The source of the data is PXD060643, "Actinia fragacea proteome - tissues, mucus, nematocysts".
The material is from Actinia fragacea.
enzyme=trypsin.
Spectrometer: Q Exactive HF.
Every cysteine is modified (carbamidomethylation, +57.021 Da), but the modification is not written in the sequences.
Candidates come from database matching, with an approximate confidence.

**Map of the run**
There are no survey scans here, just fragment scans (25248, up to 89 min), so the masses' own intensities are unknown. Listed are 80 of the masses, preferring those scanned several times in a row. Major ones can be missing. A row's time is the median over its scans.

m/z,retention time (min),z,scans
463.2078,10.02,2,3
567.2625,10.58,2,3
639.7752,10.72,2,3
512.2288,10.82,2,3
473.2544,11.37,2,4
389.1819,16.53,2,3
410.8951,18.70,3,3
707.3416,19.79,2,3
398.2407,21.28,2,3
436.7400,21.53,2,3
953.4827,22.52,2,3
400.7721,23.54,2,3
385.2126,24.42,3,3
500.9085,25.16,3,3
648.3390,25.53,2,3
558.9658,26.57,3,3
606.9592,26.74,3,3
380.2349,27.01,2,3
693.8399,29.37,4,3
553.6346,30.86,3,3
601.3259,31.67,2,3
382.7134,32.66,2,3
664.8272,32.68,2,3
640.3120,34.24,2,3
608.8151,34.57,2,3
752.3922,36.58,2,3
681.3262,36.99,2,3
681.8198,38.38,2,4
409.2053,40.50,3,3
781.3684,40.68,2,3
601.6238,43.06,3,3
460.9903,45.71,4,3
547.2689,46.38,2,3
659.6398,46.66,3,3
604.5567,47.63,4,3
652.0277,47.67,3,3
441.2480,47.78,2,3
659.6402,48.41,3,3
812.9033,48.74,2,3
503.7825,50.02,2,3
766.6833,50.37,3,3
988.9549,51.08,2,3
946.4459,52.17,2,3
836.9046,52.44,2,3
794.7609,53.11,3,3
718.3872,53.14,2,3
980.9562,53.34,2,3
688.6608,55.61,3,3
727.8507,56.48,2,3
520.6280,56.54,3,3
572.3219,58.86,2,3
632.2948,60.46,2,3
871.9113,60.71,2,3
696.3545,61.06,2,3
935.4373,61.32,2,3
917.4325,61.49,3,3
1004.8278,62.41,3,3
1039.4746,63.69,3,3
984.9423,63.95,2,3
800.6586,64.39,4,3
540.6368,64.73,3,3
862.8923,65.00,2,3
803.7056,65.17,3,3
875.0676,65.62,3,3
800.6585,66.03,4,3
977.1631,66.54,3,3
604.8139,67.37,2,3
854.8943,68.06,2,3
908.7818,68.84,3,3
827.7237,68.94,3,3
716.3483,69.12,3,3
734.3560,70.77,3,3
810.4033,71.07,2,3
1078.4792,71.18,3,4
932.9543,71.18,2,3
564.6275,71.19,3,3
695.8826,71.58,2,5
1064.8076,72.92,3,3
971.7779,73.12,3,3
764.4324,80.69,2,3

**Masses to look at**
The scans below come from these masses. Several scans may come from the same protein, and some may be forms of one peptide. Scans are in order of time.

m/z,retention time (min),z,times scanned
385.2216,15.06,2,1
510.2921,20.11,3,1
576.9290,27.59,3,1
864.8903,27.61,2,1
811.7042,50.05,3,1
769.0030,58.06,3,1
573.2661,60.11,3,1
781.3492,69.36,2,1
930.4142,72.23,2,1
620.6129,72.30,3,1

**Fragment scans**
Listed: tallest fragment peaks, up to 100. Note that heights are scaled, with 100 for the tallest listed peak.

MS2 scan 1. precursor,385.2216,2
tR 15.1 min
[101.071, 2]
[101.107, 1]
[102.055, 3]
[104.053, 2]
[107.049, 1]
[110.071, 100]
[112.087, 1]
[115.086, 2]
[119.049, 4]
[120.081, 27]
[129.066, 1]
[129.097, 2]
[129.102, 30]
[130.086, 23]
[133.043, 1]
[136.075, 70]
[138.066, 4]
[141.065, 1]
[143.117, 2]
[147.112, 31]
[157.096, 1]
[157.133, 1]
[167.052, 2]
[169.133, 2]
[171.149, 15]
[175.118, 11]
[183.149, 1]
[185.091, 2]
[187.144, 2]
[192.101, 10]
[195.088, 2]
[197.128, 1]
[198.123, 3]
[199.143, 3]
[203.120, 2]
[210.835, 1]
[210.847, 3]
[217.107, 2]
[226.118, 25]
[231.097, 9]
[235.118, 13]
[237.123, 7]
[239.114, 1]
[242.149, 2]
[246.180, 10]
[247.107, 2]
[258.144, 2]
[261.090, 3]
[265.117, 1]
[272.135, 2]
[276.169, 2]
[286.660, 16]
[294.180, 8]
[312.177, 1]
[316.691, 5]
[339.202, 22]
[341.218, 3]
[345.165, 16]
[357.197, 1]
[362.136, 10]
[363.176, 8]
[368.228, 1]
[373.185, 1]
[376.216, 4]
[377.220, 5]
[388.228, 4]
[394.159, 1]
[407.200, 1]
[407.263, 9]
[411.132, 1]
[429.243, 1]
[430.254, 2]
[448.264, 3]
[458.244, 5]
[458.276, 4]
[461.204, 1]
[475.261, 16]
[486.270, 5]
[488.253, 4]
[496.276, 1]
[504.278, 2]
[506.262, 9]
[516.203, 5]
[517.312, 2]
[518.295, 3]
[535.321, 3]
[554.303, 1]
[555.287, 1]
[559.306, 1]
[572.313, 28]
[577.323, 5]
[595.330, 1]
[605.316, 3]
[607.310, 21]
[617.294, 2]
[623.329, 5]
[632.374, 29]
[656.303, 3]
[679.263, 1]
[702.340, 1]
Ranked matches:
* HGPAFLK 50%
* HGPALFK 10%
* other 40%
The peaks leave doubt about the order of one residue pair.
Labelled peaks (best match):
ion	m/z
H immonium	110.07
y1	147.11
y1-H2O	129.10
y6	632.37
F immonium	120.08
int GPA	226.12
y1-NH3	130.09
b4-H2O	345.17
y3	407.26
b4	363.18
y6^2	316.69
b6	623.33
p-H2O^2	376.22
b6-H2O	605.32
b2	195.09
a6	595.33
K immonium	101.11
int GPAF	373.19

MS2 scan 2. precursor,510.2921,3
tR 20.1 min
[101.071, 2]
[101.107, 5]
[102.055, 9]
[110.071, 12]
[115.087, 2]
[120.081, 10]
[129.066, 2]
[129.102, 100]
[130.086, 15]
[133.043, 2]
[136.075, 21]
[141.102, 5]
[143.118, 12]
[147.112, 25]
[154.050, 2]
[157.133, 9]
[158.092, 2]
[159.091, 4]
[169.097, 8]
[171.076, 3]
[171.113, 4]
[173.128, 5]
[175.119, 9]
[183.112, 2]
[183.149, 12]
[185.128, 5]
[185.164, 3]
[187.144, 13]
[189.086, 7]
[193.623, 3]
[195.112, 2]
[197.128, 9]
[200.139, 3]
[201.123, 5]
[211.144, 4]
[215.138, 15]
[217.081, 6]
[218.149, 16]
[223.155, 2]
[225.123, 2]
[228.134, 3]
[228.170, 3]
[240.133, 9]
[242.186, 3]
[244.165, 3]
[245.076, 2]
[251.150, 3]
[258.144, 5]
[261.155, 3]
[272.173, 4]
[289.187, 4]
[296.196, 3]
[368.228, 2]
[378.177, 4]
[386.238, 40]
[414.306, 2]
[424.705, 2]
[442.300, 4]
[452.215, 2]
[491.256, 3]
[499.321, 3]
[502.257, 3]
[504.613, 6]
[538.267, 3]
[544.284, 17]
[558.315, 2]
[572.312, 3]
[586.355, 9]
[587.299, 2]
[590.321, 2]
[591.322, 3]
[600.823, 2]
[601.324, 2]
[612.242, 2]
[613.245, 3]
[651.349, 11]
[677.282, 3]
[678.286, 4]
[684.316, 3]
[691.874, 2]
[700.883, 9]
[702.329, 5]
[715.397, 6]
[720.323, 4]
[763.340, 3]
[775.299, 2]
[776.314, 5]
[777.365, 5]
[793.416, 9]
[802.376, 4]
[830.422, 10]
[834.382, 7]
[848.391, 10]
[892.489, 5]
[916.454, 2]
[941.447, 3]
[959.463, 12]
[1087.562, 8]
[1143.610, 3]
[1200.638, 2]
Ranked matches:
* KVTIKEDESLPAAK 99%
Labelled peaks:
ion	m/z
y1-H2O	129.10
y4	386.24
y1	147.11
y10^2	544.28
y2	218.15
y1-NH3	130.09
y9	959.46
y12^2	651.35
y8	830.42
y13^2	700.88
int PAA	240.13
E immonium	102.06
y6	586.36
y10	1087.56
y7	715.40
p-NH3^3	504.61
a1	101.11
y2-NH3	201.12
b2-NH3	211.14
b4	442.30
y3	289.19
y2-H2O	200.14
y5	499.32
y9-H2O	941.45
b10^2	572.31
y4^2	193.62
b2	228.17
y11^2 isotope	601.32
y4-H2O	368.23
y11^2	600.82
b13^2	691.87
a4	414.31
y11	1200.64

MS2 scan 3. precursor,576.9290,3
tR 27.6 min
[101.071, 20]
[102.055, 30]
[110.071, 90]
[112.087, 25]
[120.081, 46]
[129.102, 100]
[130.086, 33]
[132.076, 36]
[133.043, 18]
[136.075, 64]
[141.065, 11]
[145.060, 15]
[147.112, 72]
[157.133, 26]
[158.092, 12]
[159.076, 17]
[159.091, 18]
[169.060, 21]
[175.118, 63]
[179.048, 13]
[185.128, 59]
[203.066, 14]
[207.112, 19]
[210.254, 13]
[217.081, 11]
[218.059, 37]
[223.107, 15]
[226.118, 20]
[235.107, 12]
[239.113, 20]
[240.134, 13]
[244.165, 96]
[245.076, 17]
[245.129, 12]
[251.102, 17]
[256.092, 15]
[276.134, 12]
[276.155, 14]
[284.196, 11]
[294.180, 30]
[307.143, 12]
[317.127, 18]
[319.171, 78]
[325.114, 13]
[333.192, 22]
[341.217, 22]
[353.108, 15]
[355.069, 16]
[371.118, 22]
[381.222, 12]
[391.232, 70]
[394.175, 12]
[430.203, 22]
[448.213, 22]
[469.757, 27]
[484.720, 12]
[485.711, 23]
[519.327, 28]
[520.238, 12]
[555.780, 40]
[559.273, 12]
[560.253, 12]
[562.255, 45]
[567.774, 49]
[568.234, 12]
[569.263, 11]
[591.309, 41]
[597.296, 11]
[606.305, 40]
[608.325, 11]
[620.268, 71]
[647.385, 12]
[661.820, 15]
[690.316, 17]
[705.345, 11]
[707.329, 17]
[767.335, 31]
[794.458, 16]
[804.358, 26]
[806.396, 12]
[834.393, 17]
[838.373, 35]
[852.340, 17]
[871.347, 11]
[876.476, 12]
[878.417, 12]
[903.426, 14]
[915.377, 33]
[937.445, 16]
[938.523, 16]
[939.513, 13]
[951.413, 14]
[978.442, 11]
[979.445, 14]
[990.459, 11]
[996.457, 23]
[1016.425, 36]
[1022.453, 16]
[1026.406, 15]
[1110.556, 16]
Ranked matches:
* EGSDETGDGSFQKPFK 99%
Labelled peaks:
ion	m/z
y1-H2O	129.10
y1	147.11
y3	391.23
F immonium	120.08
y11^2	606.31
y10^2	555.78
y1-NH3	130.09
a1	102.06
y2	294.18
y4	519.33
y8^2	469.76
b4-H2O	371.12
b2-H2O	169.06
Q immonium	101.07
a2	159.08
y6	794.46
y10	1110.56
b3-H2O	256.09
y12-H2O^2	661.82
y5	647.39
y11-H2O^2	597.30
Probable second peptide in the scan: GCVAFPESCK, charge 2, m/z 577.75; its peaks: b2 218.06, y2 307.14, b3 317.13, y3 394.18, y5 620.27, y6 767.34, y7 838.37, y8 937.45

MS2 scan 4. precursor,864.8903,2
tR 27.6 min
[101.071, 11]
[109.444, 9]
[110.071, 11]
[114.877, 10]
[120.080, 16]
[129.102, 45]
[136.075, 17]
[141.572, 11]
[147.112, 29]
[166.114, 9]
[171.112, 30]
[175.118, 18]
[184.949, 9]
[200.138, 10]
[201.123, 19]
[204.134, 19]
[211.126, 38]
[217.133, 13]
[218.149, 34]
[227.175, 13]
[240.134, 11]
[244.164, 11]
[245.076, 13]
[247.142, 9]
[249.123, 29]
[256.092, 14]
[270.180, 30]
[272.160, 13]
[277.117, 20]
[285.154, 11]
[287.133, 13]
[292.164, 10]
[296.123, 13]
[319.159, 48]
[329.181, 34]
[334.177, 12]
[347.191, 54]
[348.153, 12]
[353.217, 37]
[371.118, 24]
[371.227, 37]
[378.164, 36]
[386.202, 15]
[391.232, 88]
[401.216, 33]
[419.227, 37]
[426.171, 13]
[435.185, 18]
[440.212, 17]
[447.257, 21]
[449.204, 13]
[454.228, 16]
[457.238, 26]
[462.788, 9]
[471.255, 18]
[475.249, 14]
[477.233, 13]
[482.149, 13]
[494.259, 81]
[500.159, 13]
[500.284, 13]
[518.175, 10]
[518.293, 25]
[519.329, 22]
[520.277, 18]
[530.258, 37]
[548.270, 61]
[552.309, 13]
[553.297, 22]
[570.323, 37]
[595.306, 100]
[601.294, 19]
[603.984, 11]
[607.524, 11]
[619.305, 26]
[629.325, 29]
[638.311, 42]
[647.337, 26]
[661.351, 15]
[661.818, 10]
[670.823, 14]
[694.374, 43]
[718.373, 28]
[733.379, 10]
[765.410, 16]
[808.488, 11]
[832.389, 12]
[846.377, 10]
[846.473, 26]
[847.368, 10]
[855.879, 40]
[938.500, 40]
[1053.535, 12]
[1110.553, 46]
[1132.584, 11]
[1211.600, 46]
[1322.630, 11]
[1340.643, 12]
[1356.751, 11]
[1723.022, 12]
The same neutral mass as scan 3, at another charge and at about the same time. The peaks in common include scan 3's y1, y3, y4 and y10.
Ranked matches:
* EGSDETGDGSFQKPFK 99%
Labelled peaks:
ion	m/z
y3	391.23
y11	1211.60
y10	1110.55
y1-H2O	129.10
p-H2O^2	855.88
y8	938.50
y1	147.11
b4-H2O	371.12
y4	519.33
F immonium	120.08
b3-H2O	256.09
y12^2	670.82
b5-H2O	500.16
y12	1340.64
y9	1053.54
y12-H2O	1322.63
Q immonium	101.07
y12-H2O^2	661.82
b5	518.18

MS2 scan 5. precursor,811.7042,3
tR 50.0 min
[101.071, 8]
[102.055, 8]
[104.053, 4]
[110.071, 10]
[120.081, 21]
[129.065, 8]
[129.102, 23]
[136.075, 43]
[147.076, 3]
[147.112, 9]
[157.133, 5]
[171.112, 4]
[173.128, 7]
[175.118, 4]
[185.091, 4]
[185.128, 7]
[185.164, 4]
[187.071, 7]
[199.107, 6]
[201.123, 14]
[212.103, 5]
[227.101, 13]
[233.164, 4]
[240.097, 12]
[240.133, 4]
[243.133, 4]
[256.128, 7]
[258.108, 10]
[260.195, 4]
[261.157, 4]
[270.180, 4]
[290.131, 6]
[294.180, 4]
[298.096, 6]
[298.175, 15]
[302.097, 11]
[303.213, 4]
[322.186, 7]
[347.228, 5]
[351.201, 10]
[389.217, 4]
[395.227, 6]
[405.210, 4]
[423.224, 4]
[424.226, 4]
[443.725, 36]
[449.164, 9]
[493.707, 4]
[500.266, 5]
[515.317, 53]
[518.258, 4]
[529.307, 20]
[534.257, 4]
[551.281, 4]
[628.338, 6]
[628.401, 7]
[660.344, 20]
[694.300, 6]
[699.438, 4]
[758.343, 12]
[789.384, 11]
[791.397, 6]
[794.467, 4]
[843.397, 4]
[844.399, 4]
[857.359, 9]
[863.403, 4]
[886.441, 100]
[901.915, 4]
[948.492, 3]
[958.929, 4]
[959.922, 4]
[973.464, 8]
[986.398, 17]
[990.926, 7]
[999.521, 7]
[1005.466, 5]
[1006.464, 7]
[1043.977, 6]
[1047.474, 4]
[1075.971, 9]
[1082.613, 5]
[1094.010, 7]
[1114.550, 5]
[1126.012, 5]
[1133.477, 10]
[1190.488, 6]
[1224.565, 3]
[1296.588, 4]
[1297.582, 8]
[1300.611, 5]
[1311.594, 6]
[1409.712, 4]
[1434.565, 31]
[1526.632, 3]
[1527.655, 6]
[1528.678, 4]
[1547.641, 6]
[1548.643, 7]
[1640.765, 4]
Ranked matches:
* KEDGTYYEFGEDIPEMPERK 99%
Labelled peaks:
ion	m/z
y7	886.44
Y immonium	136.08
y7^2	443.73
b12	1434.57
y1-H2O	129.10
F immonium	120.08
y5	660.34
y4	529.31
b8	986.40
int PE	227.10
y6	789.38
int EDG	302.10
b9	1133.48
b7	857.36
int FGED	449.16
y1	147.11
E immonium	102.06
b13 isotope	1548.64
y8	999.52
int GE	187.07
b13	1547.64
b6	694.30
int PE-CO	199.11
b10	1190.49
y8^2	500.27
y9	1114.55
y11	1300.61
y2	303.21
M immonium	104.05
b2-H2O	240.13
b8^2	493.71

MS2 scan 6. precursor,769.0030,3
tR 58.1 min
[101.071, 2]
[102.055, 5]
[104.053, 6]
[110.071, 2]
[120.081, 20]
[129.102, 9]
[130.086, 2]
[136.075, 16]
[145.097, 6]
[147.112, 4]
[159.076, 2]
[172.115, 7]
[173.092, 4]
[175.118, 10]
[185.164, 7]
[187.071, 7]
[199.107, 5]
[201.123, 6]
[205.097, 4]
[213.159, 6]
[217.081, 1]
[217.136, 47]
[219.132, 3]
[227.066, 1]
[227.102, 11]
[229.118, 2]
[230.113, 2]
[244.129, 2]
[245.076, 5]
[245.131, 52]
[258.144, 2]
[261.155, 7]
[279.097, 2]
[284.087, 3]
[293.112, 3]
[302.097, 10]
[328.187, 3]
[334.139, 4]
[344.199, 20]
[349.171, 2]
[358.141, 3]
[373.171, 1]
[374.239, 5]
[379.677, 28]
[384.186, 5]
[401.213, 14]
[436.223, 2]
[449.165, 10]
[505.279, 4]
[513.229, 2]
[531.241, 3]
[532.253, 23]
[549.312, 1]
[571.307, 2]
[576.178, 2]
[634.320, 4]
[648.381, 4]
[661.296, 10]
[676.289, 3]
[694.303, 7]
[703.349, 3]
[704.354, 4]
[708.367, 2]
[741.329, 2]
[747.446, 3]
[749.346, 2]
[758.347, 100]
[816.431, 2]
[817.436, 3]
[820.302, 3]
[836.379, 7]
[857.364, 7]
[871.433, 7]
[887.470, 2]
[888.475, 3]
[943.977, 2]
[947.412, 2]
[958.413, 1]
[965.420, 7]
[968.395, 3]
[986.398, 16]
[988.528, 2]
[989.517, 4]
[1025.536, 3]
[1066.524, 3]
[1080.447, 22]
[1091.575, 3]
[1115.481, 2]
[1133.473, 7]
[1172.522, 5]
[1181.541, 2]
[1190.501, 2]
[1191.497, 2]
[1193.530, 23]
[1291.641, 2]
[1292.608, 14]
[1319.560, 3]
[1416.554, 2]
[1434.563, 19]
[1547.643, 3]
Relative to scan 5, this peptide measures about 128.10 Da lighter. Shared peaks include that scan's b6, b7, b8, b9, b10, b12 and b13. Moved by the same mass, divided by the ion's charge: that scan's y4 to 401.21 (y3 here), y5 to 532.25 (y4 here), y6 to 661.30 (y5 here), y7 to 758.35 (y6 here), y7^2 to 379.68 (y6^2 here).
Ranked matches:
* KEDGTYYEFGEDIPEMPER 99%
Labelled peaks:
ion	m/z
y6	758.35
y6^2	379.68
y4	532.25
y18-NH3^2	1080.45
F immonium	120.08
b12	1434.56
b8	986.40
Y immonium	136.08
y3	401.21
int PE	227.10
int FGED	449.17
y5	661.30
y1	175.12
int EDG	302.10
int GE	187.07
b6	694.30
b9	1133.47
y7	871.43
b7	857.36
M immonium	104.05
int DI-CO	201.12
E immonium	102.06
y10	1172.52
y3-NH3	384.19
int PE-CO	199.11
int ED	245.08
int EFG	334.14
int FG	205.10
b13	1547.64
b5	531.24
int YE	293.11
b6-H2O	676.29
b8-H2O	968.40
int PEM	358.14
int EDG-H2O	284.09
b12-H2O	1416.55
b10 isotope	1191.50
y7^2	436.22
int DI	229.12
int GT	159.08
b10	1190.50
b5-H2O	513.23
b2	258.14
b3	373.17
y16-NH3^2	958.41
int ED-CO	217.08
int ED-H2O	227.07

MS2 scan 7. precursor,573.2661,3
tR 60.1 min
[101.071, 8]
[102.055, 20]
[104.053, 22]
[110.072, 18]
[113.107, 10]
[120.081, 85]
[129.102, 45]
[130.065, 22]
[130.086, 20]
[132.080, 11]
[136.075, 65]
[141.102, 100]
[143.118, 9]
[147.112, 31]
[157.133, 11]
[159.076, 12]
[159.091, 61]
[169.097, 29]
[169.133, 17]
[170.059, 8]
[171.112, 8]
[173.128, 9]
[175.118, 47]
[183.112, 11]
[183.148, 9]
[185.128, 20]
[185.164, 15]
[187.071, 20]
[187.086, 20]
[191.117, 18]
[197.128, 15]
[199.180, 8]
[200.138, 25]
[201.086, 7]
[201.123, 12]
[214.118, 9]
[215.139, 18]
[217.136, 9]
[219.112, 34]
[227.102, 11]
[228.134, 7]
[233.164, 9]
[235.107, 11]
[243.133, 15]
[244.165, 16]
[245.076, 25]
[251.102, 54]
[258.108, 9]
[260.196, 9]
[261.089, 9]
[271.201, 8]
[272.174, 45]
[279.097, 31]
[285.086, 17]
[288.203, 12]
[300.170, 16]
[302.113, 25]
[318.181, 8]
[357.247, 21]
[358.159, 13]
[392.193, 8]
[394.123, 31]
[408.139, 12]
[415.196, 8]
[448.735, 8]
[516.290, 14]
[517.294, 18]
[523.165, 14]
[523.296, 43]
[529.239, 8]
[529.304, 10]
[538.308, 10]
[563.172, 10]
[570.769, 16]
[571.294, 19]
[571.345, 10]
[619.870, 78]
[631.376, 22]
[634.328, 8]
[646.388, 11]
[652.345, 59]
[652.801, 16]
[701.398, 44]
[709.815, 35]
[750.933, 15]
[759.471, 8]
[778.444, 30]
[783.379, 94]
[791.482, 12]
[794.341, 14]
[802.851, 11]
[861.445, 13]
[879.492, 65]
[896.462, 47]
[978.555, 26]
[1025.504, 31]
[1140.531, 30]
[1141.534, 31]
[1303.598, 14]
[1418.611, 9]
Ranked matches:
* IWDYDELMEGYKR 99%
Labelled peaks:
ion	m/z
y6	783.38
Y immonium	136.08
W immonium	159.09
y5	652.35
y7	896.46
y1	175.12
a2	272.17
y4	523.30
y11^2	709.82
int DYD	394.12
y9 isotope	1141.53
y8	1025.50
y9	1140.53
M immonium	104.05
E immonium	102.06
b2	300.17
y9^2	570.77
y10	1303.60
int DYDE	523.17
y12-NH3^2	794.34
int DEL	358.16
int YDE	408.14
y12^2	802.85
y11	1418.61
y7^2	448.74
y6^2	392.19
b3	415.20
y5-H2O	634.33

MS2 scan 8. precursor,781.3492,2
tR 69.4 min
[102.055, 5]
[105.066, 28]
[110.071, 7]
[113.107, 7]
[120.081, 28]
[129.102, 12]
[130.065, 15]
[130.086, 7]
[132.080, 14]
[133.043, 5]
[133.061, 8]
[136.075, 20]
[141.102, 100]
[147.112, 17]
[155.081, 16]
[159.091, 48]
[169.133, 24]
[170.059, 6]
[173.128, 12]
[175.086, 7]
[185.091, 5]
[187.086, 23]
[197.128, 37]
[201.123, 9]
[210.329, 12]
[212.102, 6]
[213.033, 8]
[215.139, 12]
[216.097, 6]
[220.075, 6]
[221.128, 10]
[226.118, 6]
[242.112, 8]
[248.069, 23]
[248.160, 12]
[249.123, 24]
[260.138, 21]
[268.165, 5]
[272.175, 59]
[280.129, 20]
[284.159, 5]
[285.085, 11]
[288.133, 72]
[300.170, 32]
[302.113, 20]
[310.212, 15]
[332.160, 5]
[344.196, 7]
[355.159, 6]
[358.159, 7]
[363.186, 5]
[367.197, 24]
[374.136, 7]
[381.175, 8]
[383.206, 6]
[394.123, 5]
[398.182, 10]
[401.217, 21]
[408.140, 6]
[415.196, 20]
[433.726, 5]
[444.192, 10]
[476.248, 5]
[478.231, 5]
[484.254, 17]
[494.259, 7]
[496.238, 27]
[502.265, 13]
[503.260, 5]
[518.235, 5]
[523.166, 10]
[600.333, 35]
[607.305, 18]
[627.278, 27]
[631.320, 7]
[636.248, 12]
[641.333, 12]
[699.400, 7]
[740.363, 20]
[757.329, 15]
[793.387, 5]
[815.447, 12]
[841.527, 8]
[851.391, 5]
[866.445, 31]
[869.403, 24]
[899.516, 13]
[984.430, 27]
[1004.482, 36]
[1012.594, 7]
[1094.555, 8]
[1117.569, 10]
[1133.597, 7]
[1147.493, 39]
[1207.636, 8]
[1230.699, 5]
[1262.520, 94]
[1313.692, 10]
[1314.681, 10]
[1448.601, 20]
Compared with scan 7, the neutral mass is about 156.09 Da lighter. The peaks in common include that scan's b2 and b3. Shifted by that mass: that scan's y4 to 367.20 (y3 here), y6 to 627.28 (y5 here), y7 to 740.36 (y6 here), y8 to 869.40 (y7 here), y9 to 984.43 (y8 here).
Ranked matches:
* IWDYDELMEGYK 99%
Labelled peaks:
ion	m/z
y10	1262.52
a2	272.18
W immonium	159.09
y9	1147.49
b2	300.17
y5	627.28
y8	984.43
y4	496.24
y3	367.20
y7	869.40
y6	740.36
b3	415.20
y11	1448.60
Y immonium	136.08
y1	147.11
y1-H2O	129.10
int DYDE	523.17
y1-NH3	130.09
int DEL	358.16
int YDE	408.14
y4-H2O	478.23
y7-H2O	851.39
int DYD	394.12
E immonium	102.06

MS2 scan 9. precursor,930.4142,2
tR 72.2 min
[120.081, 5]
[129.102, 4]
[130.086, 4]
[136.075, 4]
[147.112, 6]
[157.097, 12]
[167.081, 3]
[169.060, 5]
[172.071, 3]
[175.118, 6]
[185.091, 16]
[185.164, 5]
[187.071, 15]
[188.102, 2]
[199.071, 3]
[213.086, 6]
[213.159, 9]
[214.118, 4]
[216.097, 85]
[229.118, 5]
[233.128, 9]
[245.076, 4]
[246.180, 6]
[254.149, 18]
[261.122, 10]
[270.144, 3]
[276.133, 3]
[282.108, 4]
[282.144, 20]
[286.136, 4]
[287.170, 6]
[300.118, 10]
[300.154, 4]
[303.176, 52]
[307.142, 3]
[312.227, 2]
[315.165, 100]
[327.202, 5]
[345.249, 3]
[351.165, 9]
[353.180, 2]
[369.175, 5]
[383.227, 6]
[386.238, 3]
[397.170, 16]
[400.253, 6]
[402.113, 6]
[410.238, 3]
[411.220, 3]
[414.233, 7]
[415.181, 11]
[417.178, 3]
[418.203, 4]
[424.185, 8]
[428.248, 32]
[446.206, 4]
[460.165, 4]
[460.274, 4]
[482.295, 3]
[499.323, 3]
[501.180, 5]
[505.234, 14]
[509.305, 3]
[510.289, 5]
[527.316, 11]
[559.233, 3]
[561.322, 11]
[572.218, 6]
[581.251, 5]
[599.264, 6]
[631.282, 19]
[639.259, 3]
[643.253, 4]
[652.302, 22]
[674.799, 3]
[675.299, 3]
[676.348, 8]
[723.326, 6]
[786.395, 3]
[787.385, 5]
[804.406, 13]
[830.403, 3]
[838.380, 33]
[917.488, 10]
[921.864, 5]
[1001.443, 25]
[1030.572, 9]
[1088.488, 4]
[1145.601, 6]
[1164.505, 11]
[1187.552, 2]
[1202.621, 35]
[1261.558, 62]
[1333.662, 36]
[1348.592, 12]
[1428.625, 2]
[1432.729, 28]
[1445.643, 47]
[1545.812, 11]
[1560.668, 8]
Ranked matches:
* EGIDPSPYYWFSDQR 99%
Labelled peaks:
ion	m/z
y9	1261.56
y2	303.18
y11	1445.64
y6	838.38
y7	1001.44
y5	652.30
b3-H2O	282.14
y9^2	631.28
b4-H2O	397.17
b2	187.07
y4	505.23
y10	1348.59
b4	415.18
y8	1164.51
int DPS	300.12
int PYY	424.19
y12	1560.67
b6	599.26
y11^2	723.33
y1	175.12
F immonium	120.08
b2-H2O	169.06
b6-H2O	581.25
int GID	286.14
y3	418.20
Y immonium	136.08
b3	300.15
int DPS-H2O	282.11
y10^2 isotope	675.30
y10^2	674.80
y11-NH3	1428.63
Probable second peptide in the scan: TNVIVMGDLIQDTDVVK, charge 2, m/z 930.49; its peaks: y1 147.11, b2 216.10, y2 246.18, b3 315.17, y3 345.25, b4 428.25, y4 460.27, b5 527.32, y5 561.32, y6 676.35, y7 804.41, b8 830.40, y8 917.49, y9 1030.57, y10 1145.60, y11 1202.62, y12 1333.66, y13 1432.73, y14 1545.81

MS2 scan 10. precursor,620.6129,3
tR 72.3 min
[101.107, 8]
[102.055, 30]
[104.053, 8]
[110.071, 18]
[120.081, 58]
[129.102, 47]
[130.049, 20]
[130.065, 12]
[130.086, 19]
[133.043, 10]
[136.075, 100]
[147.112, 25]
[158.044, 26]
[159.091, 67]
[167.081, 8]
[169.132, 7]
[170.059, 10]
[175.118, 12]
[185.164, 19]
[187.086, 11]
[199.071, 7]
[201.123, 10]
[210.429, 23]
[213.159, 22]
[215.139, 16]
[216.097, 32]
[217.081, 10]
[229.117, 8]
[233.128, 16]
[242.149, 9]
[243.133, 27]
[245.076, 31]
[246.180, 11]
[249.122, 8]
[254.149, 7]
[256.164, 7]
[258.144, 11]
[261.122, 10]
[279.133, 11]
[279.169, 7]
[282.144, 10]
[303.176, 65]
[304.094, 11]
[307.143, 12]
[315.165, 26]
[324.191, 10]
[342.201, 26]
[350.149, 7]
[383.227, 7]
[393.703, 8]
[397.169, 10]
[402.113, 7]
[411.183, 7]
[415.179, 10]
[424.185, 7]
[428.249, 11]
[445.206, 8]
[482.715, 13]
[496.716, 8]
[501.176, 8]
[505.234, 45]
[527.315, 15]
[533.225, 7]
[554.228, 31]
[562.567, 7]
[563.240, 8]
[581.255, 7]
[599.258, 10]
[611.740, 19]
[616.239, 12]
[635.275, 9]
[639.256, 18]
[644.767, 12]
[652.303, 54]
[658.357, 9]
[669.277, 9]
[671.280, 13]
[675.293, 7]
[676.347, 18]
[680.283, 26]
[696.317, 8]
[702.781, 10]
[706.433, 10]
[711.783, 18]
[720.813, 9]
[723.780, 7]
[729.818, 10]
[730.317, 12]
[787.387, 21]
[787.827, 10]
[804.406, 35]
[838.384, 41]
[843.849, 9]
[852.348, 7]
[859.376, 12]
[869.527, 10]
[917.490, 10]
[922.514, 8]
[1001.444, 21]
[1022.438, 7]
Same neutral mass as scan 9, at another charge and at about the same time. Shared peaks include scan 9's b4, b6, y1, y2, y4, y5, y6 and y7.
Ranked matches:
* EGIDPSPYYWFSDQR 99%
Labelled peaks:
ion	m/z
Y immonium	136.08
W immonium	159.09
y2	303.18
F immonium	120.08
y5	652.30
y4	505.23
y6	838.38
a1	102.06
y7	1001.44
y1	175.12
b8	859.38
b4-H2O	397.17
b3-H2O	282.14
b6	599.26
b4	415.18
y5-NH3	635.28
b7	696.32
int PSPY	445.21
int PYY	424.19
b9	1022.44
y6-NH3^2	411.18
b6-H2O	581.26

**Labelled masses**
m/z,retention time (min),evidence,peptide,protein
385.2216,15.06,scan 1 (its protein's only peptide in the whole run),HGPAFLK (uncertain),"Uncharacterized protein LOC116308322 (A0A6P8JA05), if the peptide is right (rests on one peptide)"
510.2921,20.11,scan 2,KVTIKEDESLPAAK,"Asparagine--tRNA ligase, cytoplasmic (A0A6P8HQ84)"
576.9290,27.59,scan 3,EGSDETGDGSFQKPFK,"Asparagine--tRNA ligase, cytoplasmic (A0A6P8HQ84)"
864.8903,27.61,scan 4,EGSDETGDGSFQKPFK,"Asparagine--tRNA ligase, cytoplasmic (A0A6P8HQ84)"
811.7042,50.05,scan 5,KEDGTYYEFGEDIPEMPERK,"Asparagine--tRNA ligase, cytoplasmic (A0A6P8HQ84)"
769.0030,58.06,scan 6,KEDGTYYEFGEDIPEMPER,"Asparagine--tRNA ligase, cytoplasmic (A0A6P8HQ84)"
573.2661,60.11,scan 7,IWDYDELMEGYKR,"Asparagine--tRNA ligase, cytoplasmic (A0A6P8HQ84)"
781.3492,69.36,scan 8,IWDYDELMEGYK,"Asparagine--tRNA ligase, cytoplasmic (A0A6P8HQ84)"
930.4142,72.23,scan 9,EGIDPSPYYWFSDQR,"Asparagine--tRNA ligase, cytoplasmic (A0A6P8HQ84)"
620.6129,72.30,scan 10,EGIDPSPYYWFSDQR,"Asparagine--tRNA ligase, cytoplasmic (A0A6P8HQ84)"

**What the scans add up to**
- Scans 2, 3, 4, 5, 6, 7, 8, 9 and 10: 7 peptides of Asparagine--tRNA ligase, cytoplasmic (LOC116293898, A0A6P8HQ84, Actinia tenebrosa). These scans cover residues 73-88, 163-176, 470-489 and 542-569 of its 611 residues.